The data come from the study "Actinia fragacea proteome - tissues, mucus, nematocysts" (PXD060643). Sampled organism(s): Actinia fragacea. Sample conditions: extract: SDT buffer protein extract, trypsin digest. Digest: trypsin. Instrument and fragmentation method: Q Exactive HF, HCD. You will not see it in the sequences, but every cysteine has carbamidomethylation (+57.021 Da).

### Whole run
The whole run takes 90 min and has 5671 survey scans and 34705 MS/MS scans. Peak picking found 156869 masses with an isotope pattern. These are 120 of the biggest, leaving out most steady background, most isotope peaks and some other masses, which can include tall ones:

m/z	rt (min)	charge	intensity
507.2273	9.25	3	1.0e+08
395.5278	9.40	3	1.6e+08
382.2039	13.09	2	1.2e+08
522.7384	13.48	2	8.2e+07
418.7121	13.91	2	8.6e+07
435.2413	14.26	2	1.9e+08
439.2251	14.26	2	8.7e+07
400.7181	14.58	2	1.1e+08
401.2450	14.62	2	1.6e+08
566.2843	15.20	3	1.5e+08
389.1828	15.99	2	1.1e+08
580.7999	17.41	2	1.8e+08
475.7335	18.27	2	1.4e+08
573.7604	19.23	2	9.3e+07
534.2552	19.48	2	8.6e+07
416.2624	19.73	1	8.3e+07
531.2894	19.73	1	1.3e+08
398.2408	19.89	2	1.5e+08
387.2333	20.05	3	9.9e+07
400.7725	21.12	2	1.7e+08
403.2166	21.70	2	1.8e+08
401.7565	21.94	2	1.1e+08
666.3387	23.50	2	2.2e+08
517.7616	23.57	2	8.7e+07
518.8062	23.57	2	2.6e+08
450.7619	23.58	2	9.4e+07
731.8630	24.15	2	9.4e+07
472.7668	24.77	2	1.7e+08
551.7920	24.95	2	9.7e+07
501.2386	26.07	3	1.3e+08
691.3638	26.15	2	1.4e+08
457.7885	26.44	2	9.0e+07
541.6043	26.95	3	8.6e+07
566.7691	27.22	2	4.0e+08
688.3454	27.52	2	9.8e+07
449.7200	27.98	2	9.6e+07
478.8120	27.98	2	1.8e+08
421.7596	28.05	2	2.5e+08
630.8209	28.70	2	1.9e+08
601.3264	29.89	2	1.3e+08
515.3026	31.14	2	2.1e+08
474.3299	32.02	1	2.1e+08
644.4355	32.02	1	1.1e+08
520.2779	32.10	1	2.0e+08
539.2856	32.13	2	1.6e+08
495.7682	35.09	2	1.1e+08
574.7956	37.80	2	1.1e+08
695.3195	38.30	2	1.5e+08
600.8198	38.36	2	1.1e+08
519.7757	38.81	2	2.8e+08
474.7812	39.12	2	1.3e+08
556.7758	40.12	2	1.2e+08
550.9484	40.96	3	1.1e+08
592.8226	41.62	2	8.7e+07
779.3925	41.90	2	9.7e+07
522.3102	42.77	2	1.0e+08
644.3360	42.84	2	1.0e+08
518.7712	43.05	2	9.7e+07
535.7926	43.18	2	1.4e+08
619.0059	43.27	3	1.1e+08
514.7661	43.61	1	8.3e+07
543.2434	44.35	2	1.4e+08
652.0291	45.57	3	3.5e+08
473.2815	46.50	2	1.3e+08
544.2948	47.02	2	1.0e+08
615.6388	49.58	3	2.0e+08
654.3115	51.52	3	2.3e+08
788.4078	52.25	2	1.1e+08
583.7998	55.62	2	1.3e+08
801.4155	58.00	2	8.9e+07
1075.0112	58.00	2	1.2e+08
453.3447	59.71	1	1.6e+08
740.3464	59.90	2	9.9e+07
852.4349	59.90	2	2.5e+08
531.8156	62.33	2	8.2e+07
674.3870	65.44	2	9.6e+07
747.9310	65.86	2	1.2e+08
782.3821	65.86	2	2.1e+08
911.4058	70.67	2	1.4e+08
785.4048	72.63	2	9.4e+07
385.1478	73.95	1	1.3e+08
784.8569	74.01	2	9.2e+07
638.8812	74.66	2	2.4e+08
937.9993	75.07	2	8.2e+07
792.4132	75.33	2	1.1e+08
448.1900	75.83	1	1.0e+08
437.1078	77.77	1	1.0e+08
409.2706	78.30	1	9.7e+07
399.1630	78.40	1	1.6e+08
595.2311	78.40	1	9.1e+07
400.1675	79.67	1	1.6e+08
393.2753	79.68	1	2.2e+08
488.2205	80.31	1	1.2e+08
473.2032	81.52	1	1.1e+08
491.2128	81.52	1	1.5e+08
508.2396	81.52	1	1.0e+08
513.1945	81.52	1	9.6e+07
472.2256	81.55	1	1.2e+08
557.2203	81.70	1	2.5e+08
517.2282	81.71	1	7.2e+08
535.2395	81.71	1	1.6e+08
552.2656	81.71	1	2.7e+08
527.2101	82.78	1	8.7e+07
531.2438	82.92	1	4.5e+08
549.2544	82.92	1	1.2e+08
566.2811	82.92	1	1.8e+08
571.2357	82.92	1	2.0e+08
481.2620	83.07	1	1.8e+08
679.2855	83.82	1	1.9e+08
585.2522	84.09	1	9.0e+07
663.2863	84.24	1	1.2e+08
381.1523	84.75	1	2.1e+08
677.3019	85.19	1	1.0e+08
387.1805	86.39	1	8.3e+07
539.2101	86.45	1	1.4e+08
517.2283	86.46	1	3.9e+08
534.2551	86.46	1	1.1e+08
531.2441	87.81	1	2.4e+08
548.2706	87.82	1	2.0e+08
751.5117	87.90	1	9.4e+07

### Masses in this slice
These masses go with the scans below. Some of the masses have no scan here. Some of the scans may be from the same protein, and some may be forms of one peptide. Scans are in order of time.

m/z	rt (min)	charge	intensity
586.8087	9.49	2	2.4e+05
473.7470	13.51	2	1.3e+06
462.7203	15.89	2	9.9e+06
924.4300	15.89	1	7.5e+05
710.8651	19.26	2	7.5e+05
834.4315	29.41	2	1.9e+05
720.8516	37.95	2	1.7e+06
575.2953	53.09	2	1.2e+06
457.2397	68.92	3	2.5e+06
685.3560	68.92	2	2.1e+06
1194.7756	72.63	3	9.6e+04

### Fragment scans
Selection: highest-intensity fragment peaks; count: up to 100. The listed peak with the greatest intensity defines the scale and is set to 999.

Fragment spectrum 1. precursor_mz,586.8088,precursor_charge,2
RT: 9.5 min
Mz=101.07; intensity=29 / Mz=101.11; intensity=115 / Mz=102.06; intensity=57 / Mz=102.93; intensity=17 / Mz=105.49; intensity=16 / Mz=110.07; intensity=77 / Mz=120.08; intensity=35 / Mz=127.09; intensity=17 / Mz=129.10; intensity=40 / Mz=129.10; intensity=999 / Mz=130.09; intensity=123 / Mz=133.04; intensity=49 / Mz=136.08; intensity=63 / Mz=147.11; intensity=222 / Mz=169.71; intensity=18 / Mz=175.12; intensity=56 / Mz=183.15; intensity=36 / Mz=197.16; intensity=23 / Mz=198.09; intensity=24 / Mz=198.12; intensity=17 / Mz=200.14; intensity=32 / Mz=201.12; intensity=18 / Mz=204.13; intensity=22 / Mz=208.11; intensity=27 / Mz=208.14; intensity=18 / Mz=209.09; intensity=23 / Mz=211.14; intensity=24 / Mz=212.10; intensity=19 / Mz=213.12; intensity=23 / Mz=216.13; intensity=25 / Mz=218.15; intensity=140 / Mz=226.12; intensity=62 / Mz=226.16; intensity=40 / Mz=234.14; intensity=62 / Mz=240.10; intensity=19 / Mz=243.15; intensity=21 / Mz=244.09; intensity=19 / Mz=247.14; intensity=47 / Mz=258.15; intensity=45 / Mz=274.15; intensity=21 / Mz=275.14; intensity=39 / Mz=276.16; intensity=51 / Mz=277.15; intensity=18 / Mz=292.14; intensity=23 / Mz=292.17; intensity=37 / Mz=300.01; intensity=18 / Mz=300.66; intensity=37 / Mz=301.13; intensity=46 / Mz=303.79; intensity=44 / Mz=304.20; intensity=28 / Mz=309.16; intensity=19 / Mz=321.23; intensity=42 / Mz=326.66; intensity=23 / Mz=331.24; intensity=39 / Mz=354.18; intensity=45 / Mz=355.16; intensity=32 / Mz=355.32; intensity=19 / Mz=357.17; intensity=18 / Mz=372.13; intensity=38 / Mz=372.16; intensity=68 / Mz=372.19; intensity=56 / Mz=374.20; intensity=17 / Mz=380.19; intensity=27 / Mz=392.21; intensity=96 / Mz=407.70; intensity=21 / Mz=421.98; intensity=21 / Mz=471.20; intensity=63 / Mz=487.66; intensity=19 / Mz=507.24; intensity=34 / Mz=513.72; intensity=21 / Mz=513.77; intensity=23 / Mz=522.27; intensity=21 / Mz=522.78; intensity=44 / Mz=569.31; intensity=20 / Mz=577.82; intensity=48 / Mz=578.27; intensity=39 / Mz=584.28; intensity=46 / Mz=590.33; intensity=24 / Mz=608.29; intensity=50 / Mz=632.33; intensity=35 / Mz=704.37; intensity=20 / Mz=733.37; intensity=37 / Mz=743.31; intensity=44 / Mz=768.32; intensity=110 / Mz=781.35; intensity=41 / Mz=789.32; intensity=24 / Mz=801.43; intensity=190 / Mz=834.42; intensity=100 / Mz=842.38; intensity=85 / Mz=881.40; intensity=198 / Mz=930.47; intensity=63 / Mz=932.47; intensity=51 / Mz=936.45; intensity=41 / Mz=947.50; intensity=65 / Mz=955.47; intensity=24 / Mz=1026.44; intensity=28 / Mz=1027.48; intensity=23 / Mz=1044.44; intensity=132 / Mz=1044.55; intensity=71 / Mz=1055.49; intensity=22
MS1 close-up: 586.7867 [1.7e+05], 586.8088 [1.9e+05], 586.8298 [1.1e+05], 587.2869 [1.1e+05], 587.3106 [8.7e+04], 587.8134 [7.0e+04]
Assigned peaks:
147.11  y1 +K
218.15  y2 +A
331.24  y3 +I
590.33  y5 +CV
704.37  y6 +N
801.43  y7 +P
930.47  y8 +E
243.15  b2 +KN
372.19  b3 +E
292.14  b5++ +PN
743.31  b6 +C
372.16  b6++
842.38  b7 +V
955.47  b8 +I
129.10  y1-H2O
130.09  y1-NH3
200.14  y2-H2O
201.12  y2-NH3
1027.48  y9-NH3
226.12  b2-NH3
354.18  b3-H2O
355.16  b3-NH3
101.11  a1
372.13  int. PNC
471.20  int. PNCV
584.28  int. PNCVI
102.06  imm. E
133.04  imm. C(cam)
Likeliest peptide: KNEPNCVIAK, almost certain, 99%

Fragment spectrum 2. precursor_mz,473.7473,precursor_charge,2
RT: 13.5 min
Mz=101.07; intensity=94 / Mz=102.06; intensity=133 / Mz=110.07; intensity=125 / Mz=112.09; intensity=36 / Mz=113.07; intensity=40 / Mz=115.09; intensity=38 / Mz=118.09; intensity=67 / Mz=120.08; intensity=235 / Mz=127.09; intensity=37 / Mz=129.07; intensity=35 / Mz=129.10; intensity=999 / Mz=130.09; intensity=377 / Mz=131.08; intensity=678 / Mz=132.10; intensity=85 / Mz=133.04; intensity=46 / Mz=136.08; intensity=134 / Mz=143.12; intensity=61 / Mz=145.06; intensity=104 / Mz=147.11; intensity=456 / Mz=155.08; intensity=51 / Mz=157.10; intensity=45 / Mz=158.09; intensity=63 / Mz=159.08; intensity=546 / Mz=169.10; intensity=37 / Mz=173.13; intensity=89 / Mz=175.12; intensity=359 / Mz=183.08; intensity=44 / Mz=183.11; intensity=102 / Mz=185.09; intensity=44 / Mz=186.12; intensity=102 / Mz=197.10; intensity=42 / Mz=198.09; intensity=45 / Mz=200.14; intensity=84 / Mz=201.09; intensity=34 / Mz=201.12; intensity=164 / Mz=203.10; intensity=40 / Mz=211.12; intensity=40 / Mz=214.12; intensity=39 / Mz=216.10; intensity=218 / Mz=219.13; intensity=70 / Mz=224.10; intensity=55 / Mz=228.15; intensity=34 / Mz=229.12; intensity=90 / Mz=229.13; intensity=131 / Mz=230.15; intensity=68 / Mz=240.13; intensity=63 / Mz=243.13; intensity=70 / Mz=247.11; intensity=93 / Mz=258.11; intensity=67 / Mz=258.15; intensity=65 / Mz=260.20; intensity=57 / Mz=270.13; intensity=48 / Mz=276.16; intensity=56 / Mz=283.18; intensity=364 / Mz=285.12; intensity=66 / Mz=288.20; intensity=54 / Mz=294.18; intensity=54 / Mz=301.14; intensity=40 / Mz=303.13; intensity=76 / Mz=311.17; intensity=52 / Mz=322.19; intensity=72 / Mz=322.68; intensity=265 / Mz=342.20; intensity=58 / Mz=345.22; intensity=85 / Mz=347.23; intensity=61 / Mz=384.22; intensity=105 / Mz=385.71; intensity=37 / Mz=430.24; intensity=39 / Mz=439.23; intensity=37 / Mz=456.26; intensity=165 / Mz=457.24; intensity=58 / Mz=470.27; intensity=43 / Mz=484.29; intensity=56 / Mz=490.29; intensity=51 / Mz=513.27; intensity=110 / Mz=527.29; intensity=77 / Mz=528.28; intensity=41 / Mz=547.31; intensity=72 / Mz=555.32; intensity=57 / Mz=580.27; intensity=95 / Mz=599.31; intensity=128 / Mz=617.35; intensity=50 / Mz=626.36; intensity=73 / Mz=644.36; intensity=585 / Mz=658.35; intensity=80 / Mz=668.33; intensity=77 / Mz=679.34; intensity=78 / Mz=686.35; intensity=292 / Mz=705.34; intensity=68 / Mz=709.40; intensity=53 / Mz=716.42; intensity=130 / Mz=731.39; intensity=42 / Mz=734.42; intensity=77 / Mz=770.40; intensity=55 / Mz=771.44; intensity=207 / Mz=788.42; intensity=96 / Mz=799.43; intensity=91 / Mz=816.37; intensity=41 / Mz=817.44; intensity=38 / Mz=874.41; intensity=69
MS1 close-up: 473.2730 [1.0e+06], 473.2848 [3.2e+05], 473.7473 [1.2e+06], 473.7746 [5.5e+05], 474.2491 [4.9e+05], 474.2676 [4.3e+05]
Assigned peaks:
132.10  y1 +L
490.29  y4 +KTE
547.31  y5 +G
644.36  y6 +P
322.68  y6++
731.39  y7 +S
788.42  y8 +G
159.08  b2 +SA
216.10  b3 +G
303.13  b4 +S
686.35  b8
243.13  y2-H2O
626.36  y6-H2O
770.40  y8-H2O
385.71  y8-H2O++
198.09  b3-H2O
285.12  b4-H2O
668.33  b8-H2O
131.08  a2
658.35  a8
283.18  int. PGK
384.22  int. PGKT
513.27  int. PGKTE
102.06  imm. E
Likeliest peptide: SAGSPGKTEL, almost certain, 99%

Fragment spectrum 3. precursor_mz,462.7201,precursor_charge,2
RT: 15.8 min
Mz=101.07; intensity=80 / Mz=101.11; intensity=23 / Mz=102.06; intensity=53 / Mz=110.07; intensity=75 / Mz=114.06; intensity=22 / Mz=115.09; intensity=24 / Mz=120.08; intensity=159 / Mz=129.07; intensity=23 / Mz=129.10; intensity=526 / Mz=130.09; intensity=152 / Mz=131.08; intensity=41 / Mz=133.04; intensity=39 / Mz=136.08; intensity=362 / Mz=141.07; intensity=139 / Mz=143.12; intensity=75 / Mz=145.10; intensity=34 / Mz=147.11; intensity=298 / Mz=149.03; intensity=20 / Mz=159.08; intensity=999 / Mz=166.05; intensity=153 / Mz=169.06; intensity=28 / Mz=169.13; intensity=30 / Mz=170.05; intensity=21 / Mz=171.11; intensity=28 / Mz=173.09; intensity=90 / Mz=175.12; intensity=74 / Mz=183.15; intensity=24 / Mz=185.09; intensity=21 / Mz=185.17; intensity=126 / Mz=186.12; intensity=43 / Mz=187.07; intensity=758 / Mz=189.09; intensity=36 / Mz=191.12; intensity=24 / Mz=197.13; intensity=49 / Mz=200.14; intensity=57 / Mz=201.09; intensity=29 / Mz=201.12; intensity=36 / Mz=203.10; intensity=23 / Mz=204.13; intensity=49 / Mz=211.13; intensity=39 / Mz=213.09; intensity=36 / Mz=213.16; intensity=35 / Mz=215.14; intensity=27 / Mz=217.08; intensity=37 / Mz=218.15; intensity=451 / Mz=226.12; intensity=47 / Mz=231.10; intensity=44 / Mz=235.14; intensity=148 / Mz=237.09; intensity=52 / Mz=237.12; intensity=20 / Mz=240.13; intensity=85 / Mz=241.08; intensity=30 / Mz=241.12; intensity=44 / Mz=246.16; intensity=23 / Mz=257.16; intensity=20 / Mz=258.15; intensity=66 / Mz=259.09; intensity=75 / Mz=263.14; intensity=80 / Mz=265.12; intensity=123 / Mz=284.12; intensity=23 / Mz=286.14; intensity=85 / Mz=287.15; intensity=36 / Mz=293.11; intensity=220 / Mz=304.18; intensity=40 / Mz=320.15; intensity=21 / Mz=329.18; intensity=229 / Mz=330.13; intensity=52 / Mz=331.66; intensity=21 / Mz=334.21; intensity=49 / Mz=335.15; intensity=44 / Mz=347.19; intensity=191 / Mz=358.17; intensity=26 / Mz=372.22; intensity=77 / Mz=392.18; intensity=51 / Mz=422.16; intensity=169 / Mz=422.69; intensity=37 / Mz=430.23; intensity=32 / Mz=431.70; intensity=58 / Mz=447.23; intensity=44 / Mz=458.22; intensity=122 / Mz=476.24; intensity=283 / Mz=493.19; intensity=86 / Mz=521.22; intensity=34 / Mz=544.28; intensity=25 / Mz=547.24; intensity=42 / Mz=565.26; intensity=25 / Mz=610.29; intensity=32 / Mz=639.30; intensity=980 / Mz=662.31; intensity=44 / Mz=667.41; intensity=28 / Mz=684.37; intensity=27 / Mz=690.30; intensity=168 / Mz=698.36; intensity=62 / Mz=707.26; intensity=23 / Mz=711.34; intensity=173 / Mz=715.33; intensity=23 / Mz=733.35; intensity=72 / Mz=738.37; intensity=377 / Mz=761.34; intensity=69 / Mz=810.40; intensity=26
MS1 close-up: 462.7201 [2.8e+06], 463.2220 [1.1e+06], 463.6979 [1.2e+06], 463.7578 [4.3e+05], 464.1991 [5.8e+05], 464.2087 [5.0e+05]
Assigned peaks:
147.11  y1 +K
218.15  y2 +A
347.19  y3 +E
476.24  y4 +E
639.30  y5 +Y
320.15  y5++
738.37  y6 +V
187.07  b2 +DA
286.14  b3 +V
129.10  y1-H2O
130.09  y1-NH3
200.14  y2-H2O
201.12  y2-NH3
329.18  y3-H2O
458.22  y4-H2O
169.06  b2-H2O
159.08  a2
258.15  a3
143.12  int. AV-CO
171.11  int. AV
173.09  int. EA-CO
201.09  int. EA
231.10  int. EE-CO
235.14  int. VY-CO
241.08  int. EE-H2O
259.09  int. EE
263.14  int. VY
265.12  int. YE-CO
293.11  int. YE
330.13  int. EEA
392.18  int. VYE
422.16  int. YEE
493.19  int. YEEA
521.22  int. VYEE
101.11  imm. K
102.06  imm. E
136.08  imm. Y
Likeliest peptide: DAVYEEAK, almost certain, 99%

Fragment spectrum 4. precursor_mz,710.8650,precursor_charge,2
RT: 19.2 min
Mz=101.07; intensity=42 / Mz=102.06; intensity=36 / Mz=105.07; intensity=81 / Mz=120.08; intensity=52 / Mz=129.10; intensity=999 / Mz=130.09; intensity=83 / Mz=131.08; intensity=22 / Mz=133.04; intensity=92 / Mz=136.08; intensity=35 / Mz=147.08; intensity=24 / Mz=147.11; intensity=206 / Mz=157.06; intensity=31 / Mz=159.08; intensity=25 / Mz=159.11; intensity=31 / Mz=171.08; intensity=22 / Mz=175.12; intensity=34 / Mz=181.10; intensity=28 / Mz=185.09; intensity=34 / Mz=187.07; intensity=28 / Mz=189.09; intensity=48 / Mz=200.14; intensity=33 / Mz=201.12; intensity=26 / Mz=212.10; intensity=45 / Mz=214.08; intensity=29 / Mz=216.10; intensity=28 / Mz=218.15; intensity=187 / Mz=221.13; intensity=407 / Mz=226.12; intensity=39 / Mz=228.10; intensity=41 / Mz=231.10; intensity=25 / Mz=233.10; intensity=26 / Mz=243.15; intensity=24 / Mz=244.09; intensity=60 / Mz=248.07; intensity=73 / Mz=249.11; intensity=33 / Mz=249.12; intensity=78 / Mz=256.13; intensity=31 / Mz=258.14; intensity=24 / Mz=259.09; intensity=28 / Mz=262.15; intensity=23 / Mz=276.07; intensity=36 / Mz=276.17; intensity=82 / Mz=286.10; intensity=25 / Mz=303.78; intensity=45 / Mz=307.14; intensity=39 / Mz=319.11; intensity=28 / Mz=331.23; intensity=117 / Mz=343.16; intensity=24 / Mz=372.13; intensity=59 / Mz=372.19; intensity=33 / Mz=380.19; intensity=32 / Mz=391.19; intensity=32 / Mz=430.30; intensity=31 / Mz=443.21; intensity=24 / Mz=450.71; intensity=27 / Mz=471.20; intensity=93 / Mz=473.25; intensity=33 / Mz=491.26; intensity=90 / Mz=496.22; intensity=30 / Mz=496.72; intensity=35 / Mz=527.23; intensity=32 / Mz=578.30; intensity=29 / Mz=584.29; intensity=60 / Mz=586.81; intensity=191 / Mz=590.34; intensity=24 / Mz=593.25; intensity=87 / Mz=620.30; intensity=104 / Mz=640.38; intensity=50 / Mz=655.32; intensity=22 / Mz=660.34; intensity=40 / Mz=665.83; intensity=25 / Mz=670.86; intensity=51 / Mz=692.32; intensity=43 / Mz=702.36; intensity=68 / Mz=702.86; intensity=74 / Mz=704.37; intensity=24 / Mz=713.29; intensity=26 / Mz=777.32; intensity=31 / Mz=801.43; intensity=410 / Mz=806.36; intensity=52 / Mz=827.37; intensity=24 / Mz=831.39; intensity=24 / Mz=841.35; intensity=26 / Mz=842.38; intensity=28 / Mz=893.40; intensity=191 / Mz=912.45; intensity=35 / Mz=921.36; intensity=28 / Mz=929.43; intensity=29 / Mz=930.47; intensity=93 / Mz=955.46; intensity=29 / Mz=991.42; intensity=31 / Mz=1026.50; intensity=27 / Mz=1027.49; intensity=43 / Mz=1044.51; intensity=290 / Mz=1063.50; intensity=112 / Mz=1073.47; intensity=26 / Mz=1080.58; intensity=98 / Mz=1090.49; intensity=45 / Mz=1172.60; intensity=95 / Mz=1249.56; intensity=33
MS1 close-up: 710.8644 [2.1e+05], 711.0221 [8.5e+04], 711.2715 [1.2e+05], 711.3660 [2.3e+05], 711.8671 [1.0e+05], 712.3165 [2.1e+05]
Relative to scan 1, the neutral mass is about 248.11 Da heavier. The peaks in common include scan 1's y1, y2, y3, y5, y6, y7 and y8. Moved by the same mass, divided by the ion's charge: scan 1's b2 to 491.26 (b4 here), b3 to 620.30 (b5 here), b6 to 991.42 (b8 here), b6++ to 496.22 (b8++ here), b7 to 1090.49 (b9 here).
Assigned peaks:
147.11  y1 +K
218.15  y2 +A
331.23  y3 +I
430.30  y4 +V
590.34  y5 +C
704.37  y6 +N
801.43  y7 +P
930.47  y8 +E
1044.51  y9 +N
1172.60  y10 +K
586.81  y10++
660.34  y11++ +F
249.12  b2 +TF
491.26  b4 +KN
620.30  b5 +E
991.42  b8 +PNC
496.22  b8++
1090.49  b9 +V
129.10  y1-H2O
130.09  y1-NH3
200.14  y2-H2O
201.12  y2-NH3
912.45  y8-H2O
1026.50  y9-H2O
1027.49  y9-NH3
578.30  y10-NH3++
473.25  b4-H2O
1073.47  b9-NH3
221.13  a2
702.36  precursor-NH3++
212.10  int. PN
216.10  int. NE-CO
243.15  int. KN
244.09  int. NE
276.17  int. FK
372.13  int. PNC
372.19  int. KNE
471.20  int. PNCV
584.29  int. PNCVI
655.32  int. PNCVIA
102.06  imm. E
120.08  imm. F
133.04  imm. C(cam)
496.72  b8++ iso1
702.86  precursor-NH3++ iso1
Likeliest peptide: TFKNEPNCVIAK, almost certain, 99%

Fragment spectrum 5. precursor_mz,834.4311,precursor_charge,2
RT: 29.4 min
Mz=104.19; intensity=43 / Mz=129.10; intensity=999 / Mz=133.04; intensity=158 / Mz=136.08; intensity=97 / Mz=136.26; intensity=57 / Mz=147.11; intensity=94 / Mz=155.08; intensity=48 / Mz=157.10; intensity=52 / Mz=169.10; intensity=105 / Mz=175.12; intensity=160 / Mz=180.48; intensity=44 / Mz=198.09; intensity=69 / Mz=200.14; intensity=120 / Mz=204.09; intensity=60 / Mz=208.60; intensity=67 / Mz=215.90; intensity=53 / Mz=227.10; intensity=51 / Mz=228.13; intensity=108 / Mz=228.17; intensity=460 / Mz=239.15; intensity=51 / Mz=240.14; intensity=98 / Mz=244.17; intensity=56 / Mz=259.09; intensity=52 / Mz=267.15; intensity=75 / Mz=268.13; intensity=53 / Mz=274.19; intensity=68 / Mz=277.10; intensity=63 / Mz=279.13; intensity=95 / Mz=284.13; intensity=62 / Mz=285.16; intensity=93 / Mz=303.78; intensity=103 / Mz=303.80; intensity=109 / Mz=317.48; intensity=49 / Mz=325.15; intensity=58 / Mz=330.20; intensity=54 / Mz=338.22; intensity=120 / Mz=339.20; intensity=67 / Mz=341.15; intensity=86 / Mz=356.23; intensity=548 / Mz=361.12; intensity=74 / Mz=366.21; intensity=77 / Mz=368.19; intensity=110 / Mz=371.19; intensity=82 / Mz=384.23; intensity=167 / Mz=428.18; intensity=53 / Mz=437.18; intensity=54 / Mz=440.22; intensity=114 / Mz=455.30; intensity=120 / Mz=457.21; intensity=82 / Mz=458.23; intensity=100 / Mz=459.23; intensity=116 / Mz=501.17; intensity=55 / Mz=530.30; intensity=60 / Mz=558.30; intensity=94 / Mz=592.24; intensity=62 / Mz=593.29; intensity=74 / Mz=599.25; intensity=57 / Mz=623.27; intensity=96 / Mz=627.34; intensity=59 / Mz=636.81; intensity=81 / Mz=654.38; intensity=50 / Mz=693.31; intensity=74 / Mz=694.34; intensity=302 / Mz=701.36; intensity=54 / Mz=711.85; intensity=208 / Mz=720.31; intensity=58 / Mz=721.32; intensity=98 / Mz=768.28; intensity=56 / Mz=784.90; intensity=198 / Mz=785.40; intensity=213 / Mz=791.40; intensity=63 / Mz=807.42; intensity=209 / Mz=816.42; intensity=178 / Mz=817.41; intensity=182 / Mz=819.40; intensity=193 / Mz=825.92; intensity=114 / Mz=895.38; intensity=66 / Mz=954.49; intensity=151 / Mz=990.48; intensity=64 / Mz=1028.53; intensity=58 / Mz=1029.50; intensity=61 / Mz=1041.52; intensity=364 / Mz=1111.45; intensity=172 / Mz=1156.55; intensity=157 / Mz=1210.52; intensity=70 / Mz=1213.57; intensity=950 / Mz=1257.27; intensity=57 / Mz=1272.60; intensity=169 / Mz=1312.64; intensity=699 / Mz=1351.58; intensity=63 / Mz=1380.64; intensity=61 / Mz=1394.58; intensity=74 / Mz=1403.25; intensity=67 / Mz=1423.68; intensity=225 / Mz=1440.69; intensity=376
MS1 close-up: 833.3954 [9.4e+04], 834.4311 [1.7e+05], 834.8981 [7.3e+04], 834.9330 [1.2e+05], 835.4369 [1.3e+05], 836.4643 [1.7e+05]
Assigned peaks:
175.12  y1 +R
593.29  y5
694.34  y6 +T
807.42  y7 +I
954.49  y8 +F
1041.52  y9 +S
1156.55  y10 +D
1213.57  y11 +G
1312.64  y12 +V
1440.69  y13 +Q
784.90  y14++ +K
228.17  b2 +VK
356.23  b3 +Q
455.30  b4 +V
627.34  b6 +GD
1423.68  y13-NH3
711.85  y13-H2O++
338.22  b3-H2O
339.20  b3-NH3
825.92  precursor-NH3++
129.10  int. VG-CO
157.10  int. VG
200.14  int. QV-CO
228.13  int. QV
285.16  int. QVG
785.40  y14++ iso1
Likeliest peptide: VKQVGDSFITTETSR, highly likely, 90%

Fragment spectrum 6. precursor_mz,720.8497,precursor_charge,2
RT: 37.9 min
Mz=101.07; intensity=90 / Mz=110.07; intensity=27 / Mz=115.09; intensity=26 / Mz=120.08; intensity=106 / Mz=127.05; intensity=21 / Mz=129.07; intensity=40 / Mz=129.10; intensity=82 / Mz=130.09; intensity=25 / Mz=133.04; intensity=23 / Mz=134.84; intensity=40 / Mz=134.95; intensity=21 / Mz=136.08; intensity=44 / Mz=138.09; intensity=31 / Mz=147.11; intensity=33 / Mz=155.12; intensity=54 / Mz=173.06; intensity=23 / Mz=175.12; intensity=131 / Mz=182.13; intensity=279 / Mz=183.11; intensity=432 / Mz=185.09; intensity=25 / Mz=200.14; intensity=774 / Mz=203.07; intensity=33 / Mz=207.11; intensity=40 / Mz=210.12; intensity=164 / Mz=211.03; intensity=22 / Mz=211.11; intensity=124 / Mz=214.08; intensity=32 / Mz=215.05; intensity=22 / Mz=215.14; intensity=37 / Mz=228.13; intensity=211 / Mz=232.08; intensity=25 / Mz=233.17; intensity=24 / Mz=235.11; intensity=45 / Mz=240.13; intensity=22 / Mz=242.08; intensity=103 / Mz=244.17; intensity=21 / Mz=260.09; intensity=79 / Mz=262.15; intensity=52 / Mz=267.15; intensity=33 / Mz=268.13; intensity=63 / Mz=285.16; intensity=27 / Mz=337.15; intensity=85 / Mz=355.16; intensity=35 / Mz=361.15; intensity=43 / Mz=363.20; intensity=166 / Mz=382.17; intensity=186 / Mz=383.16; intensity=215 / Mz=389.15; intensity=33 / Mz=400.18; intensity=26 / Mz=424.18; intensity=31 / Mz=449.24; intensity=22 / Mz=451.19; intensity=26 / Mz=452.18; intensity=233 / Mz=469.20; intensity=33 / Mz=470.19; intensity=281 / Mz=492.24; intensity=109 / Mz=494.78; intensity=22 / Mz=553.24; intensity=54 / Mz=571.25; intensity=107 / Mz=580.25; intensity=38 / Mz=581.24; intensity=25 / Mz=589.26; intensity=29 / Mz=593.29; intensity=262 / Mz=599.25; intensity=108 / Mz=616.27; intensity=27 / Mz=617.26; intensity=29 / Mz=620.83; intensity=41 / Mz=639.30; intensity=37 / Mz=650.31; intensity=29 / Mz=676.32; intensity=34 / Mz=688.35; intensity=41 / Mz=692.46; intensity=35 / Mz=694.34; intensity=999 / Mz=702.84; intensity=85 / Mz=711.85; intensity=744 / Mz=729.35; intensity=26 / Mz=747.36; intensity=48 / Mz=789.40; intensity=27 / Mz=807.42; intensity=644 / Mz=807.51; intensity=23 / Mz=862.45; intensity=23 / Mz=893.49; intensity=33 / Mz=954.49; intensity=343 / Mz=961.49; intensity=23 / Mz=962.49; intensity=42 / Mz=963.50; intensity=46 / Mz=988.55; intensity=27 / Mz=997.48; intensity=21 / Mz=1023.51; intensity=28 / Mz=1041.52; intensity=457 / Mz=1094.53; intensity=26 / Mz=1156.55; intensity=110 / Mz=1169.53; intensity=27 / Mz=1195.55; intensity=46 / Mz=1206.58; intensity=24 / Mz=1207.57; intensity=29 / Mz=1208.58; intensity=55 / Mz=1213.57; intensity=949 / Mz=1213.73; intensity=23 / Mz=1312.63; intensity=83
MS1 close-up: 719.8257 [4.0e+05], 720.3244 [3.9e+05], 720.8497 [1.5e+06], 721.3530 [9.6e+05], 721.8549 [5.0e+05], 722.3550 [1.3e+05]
Compared with scan 5, this peptide measures about 227.16 Da lighter. Shared peaks include scan 5's y5, y6, y7, y8, y9, y10, y11 and y12. Moved by the same mass: that scan's b4 to 228.13 (b2 here), b6 to 400.18 (b4 here).
Assigned peaks:
175.12  y1 +R
262.15  y2 +S
363.20  y3 +T
492.24  y4 +E
593.29  y5 +T
694.34  y6 +T
807.42  y7 +I
954.49  y8 +F
1041.52  y9 +S
1156.55  y10 +D
1213.57  y11 +G
1312.63  y12 +V
228.13  b2 +QV
285.16  b3 +G
400.18  b4 +D
747.36  b7 +SFI
676.32  y6-H2O
789.40  y7-H2O
1023.51  y9-H2O
1195.55  y11-H2O
210.12  b2-H2O
211.11  b2-NH3
267.15  b3-H2O
268.13  b3-NH3
382.17  b4-H2O
383.16  b4-NH3
469.20  b5-H2O
470.19  b5-NH3
616.27  b6-H2O
617.26  b6-NH3
729.35  b7-H2O
101.07  a1
200.14  a2
711.85  precursor-H2O++
173.06  int. GD
203.07  int. DS
207.11  int. SF-CO
215.14  int. IT
235.11  int. SF
242.08  int. GDS-H2O
260.09  int. GDS
449.24  int. SFIT
120.08  imm. F
Likeliest peptide: QVGDSFITTETSR, highly likely, 90%

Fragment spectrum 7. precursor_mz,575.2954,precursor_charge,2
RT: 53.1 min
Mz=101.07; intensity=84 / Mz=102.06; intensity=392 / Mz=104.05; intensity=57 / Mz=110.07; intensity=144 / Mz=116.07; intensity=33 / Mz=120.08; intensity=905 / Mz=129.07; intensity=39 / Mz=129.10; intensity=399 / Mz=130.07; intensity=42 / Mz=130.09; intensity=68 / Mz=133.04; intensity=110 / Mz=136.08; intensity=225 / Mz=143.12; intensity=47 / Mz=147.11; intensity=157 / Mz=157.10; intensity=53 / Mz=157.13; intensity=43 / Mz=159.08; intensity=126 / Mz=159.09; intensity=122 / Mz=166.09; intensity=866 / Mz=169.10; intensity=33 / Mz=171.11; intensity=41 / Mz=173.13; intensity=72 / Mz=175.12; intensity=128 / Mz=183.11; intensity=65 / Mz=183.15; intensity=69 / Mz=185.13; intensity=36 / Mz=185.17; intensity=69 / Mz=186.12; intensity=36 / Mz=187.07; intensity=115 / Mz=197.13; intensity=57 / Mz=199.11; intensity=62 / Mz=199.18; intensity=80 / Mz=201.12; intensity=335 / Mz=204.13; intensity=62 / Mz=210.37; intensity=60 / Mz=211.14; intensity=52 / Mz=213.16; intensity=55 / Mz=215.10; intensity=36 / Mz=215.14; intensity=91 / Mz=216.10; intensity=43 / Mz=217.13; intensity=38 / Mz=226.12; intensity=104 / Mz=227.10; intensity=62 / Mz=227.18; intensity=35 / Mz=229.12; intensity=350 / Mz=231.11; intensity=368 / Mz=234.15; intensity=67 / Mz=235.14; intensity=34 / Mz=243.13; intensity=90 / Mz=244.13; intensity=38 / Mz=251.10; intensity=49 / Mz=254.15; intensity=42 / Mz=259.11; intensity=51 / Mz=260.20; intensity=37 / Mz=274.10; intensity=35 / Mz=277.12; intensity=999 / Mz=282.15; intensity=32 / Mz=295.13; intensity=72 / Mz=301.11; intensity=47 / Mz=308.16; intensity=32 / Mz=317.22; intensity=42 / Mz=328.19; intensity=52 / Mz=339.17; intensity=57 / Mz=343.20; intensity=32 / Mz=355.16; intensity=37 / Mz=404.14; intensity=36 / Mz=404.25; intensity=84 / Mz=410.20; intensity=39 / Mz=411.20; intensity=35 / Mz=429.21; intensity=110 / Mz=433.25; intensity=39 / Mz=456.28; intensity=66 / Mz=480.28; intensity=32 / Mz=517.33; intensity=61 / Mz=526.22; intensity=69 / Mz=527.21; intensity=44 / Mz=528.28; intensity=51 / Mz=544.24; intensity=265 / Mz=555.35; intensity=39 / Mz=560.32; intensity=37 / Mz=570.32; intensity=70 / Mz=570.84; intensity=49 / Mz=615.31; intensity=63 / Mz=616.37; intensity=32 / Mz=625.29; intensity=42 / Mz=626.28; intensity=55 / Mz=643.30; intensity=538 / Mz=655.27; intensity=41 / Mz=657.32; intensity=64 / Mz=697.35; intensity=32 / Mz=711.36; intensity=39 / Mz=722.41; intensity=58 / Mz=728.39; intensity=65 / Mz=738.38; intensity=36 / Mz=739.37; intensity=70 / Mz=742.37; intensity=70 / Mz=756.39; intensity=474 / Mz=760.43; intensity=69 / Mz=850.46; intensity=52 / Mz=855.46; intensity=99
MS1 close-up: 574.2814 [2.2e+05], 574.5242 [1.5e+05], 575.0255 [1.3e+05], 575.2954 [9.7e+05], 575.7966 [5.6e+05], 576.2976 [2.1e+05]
Assigned peaks:
166.09  y1 +F
295.13  y2 +E
187.07  b2 +DA
301.11  b3 +N
429.21  b4 +K
544.24  b5 +D
643.30  b6 +V
756.39  b7 +I
855.46  b8 +V
277.12  y2-H2O
411.20  b4-H2O
526.22  b5-H2O
527.21  b5-NH3
625.29  b6-H2O
626.28  b6-NH3
738.38  b7-H2O
739.37  b7-NH3
159.08  a2
615.31  a6
728.39  a7
185.17  int. VI-CO
201.12  int. VE-CO
213.16  int. VI
215.10  int. DV
229.12  int. VE
244.13  int. KD
328.19  int. DVI
343.20  int. KDV
456.28  int. KDVI
102.06  imm. E
120.08  imm. F
Likeliest peptide: DANKDVIVEF, almost certain, 99%

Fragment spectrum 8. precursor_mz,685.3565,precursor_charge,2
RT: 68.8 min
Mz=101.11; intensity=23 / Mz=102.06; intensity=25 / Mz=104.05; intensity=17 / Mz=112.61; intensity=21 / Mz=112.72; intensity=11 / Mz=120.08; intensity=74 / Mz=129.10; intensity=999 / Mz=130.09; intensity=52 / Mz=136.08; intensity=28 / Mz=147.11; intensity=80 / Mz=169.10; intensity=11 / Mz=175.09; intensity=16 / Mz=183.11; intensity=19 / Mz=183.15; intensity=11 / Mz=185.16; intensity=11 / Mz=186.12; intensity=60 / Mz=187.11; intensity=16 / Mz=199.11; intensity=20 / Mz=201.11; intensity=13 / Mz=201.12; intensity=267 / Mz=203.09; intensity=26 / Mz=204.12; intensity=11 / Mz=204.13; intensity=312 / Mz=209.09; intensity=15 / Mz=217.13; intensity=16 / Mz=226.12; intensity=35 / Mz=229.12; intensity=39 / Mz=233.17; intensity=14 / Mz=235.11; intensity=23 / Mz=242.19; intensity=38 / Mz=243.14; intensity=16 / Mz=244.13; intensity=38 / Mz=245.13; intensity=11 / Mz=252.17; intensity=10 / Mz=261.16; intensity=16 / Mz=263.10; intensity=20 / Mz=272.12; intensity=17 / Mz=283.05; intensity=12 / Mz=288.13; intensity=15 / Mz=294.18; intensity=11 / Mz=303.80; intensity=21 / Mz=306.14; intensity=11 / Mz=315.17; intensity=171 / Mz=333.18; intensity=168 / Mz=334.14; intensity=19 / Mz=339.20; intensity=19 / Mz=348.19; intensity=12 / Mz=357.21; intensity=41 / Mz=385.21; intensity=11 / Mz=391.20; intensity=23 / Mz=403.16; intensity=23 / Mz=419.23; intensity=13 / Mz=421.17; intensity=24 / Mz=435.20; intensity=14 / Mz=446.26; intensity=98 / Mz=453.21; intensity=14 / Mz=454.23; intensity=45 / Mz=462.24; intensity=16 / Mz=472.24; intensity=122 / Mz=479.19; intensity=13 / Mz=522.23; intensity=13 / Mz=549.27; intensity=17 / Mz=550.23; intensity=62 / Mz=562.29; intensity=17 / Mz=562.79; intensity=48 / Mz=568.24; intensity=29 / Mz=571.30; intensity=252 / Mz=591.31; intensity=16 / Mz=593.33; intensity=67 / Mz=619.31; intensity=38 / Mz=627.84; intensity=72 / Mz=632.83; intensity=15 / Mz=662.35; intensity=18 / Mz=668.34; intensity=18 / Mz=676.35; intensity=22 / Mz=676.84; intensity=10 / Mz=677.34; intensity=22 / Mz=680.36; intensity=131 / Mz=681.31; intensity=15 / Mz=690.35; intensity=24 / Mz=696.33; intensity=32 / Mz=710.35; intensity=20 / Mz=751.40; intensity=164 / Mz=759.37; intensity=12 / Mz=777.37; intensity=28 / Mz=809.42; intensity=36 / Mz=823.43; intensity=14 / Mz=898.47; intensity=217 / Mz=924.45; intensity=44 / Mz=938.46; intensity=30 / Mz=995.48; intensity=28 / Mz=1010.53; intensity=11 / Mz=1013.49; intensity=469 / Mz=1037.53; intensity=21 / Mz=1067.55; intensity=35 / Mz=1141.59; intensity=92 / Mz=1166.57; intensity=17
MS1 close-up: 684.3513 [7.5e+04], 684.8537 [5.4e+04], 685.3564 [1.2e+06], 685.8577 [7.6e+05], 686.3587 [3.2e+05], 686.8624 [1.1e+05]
Assigned peaks:
147.11  y1 +K
204.13  y2 +G
333.18  y3 +E
446.26  y4 +I
593.33  y5 +F
680.36  y6 +S
751.40  y7 +A
898.47  y8 +F
1013.49  y9 +D
1141.59  y10 +K
571.30  y10++
627.84  y11++ +L
229.12  b2 +DL
357.21  b3 +K
472.24  b4 +D
619.31  b5 +F
690.35  b6 +A
777.37  b7 +S
924.45  b8 +F
1037.53  b9 +I
1166.57  b10 +E
129.10  y1-H2O
130.09  y1-NH3
186.12  y2-H2O
187.11  y2-NH3
315.17  y3-H2O
662.35  y6-H2O
995.48  y9-H2O
562.29  y10-H2O++
562.79  y10-NH3++
339.20  b3-H2O
454.23  b4-H2O
759.37  b7-H2O
201.12  a2
591.31  a5
676.35  precursor-H2O++
676.84  precursor-NH3++
233.17  int. FI-CO
235.11  int. SF
242.19  int. LK
243.14  int. IE
244.13  int. KD
261.16  int. FI
263.10  int. DF
288.13  int. FAS-H2O
306.14  int. FAS
334.14  int. DFA
348.19  int. SFI
391.20  int. KDF
419.23  int. ASFI
421.17  int. DFAS
453.21  int. FASF
462.24  int. KDFA
101.11  imm. K
102.06  imm. E
120.08  imm. F
Likeliest peptide: DLKDFASFIEGK, almost certain, 99%

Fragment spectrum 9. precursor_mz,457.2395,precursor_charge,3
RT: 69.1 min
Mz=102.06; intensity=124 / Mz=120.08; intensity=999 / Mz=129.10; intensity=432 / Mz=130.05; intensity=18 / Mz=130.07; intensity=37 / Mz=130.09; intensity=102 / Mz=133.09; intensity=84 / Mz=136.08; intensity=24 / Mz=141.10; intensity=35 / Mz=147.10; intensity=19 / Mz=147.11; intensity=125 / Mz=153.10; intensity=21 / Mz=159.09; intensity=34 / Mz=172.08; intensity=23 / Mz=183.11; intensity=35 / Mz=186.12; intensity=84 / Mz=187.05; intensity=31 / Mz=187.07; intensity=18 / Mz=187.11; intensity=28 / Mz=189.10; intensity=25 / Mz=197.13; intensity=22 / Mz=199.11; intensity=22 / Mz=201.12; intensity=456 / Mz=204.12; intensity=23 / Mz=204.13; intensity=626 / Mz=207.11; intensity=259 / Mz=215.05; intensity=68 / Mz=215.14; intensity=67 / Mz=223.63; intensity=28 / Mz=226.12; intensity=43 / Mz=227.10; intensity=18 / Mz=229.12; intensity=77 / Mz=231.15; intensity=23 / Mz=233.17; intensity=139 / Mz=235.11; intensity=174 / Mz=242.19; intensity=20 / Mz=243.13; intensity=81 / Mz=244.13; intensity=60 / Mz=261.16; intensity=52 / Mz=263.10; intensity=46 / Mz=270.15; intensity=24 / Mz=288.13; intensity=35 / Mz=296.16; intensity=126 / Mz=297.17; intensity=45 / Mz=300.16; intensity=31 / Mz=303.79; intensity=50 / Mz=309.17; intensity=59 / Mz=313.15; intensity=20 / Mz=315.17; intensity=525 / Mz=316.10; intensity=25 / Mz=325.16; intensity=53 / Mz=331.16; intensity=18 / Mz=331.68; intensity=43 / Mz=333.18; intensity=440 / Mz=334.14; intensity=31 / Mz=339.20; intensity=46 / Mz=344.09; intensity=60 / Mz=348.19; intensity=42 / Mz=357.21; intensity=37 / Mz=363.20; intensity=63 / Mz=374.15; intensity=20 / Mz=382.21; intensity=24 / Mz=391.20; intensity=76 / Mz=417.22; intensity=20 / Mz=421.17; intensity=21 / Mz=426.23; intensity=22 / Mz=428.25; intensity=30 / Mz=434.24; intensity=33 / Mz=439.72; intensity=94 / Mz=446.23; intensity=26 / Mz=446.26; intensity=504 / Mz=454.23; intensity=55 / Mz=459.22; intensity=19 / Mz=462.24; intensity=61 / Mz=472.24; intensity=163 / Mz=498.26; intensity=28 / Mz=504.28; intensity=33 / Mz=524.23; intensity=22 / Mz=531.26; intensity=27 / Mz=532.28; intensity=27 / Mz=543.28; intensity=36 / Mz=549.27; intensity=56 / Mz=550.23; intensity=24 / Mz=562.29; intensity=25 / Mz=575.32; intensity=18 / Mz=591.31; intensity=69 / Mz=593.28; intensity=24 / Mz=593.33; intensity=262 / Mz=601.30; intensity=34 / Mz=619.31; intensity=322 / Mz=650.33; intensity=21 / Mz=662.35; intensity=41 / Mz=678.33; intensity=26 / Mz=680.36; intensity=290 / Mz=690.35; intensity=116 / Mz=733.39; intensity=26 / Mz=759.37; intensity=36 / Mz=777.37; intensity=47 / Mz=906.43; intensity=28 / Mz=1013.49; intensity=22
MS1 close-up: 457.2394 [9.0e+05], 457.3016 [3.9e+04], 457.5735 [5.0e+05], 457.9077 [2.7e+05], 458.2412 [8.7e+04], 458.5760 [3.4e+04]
The same neutral mass as scan 8, in a different charge state and at about the same time. Shared peaks include scan 8's b7, y1, y2, y3, y4, y5, y6 and y9.
Assigned peaks:
147.11  y1 +K
204.13  y2 +G
333.18  y3 +E
446.26  y4 +I
223.63  y4++
593.33  y5 +F
297.17  y5++
680.36  y6 +S
1013.49  y9 +DFA
229.12  b2 +DL
357.21  b3 +K
472.24  b4 +D
619.31  b5 +F
690.35  b6 +A
777.37  b7 +S
129.10  y1-H2O
130.09  y1-NH3
186.12  y2-H2O
187.11  y2-NH3
315.17  y3-H2O
428.25  y4-H2O
575.32  y5-H2O
662.35  y6-H2O
331.68  y6-H2O++
733.39  y7-H2O
562.29  y10-H2O++
339.20  b3-H2O
454.23  b4-H2O
601.30  b5-H2O
759.37  b7-H2O
906.43  b8-H2O
201.12  a2
591.31  a5
187.07  int. EG
207.11  int. SF-CO
215.14  int. IE-CO
233.17  int. FI-CO
235.11  int. SF
242.19  int. LK
243.13  int. IE
244.13  int. KD
261.16  int. FI
263.10  int. DF
300.16  int. IEG
334.14  int. DFA
348.19  int. SFI
391.20  int. KDF
421.17  int. DFAS
462.24  int. KDFA
504.28  int. LKDF
102.06  imm. E
120.08  imm. F
Likeliest peptide: DLKDFASFIEGK, almost certain, 99%

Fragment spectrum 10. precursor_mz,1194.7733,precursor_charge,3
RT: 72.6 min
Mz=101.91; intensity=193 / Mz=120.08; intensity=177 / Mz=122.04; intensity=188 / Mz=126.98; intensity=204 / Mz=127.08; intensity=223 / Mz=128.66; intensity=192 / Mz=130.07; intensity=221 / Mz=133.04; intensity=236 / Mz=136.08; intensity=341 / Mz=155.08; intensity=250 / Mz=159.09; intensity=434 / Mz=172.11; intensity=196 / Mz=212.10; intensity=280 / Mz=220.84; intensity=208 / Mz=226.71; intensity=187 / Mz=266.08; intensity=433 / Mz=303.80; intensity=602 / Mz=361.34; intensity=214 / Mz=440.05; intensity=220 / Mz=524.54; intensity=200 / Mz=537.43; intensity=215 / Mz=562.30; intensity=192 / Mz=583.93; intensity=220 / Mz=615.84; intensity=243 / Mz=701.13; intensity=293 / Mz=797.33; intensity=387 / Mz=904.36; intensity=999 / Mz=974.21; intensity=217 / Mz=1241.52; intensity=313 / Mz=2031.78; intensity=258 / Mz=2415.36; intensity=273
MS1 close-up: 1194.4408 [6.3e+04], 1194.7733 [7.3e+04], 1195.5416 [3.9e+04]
Assigned peaks: no assignments
Likeliest peptide: unassigned

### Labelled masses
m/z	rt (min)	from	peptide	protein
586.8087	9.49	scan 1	KNEPNCVIAK	protein disulfide-isomerase (A0A6P8IV09)
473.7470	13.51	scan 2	SAGSPGKTEL	protein disulfide-isomerase (A0A6P8IV09)
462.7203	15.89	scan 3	DAVYEEAK	protein disulfide-isomerase (A0A6P8IV09)
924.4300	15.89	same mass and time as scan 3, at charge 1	DAVYEEAK	protein disulfide-isomerase (A0A6P8IV09)
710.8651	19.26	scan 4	TFKNEPNCVIAK	protein disulfide-isomerase (A0A6P8IV09)
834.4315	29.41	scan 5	VKQVGDSFITTETSR	protein disulfide-isomerase (A0A6P8IV09)
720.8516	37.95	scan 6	QVGDSFITTETSR	protein disulfide-isomerase (A0A6P8IV09)
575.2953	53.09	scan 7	DANKDVIVEF	protein disulfide-isomerase (A0A6P8IV09)
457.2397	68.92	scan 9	DLKDFASFIEGK	protein disulfide-isomerase (A0A6P8IV09)
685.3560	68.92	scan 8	DLKDFASFIEGK	protein disulfide-isomerase (A0A6P8IV09)
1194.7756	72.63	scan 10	unknown	-

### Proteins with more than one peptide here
- Scans 1, 2, 3, 4, 5, 6, 7, 8 and 9: 8 peptides of protein disulfide-isomerase (LOC116305384, A0A6P8IV09, Actinia tenebrosa). These scans cover residues 118-129, 157-166, 187-198, 284-291, 313-327 and 355-364 of its 364 residues.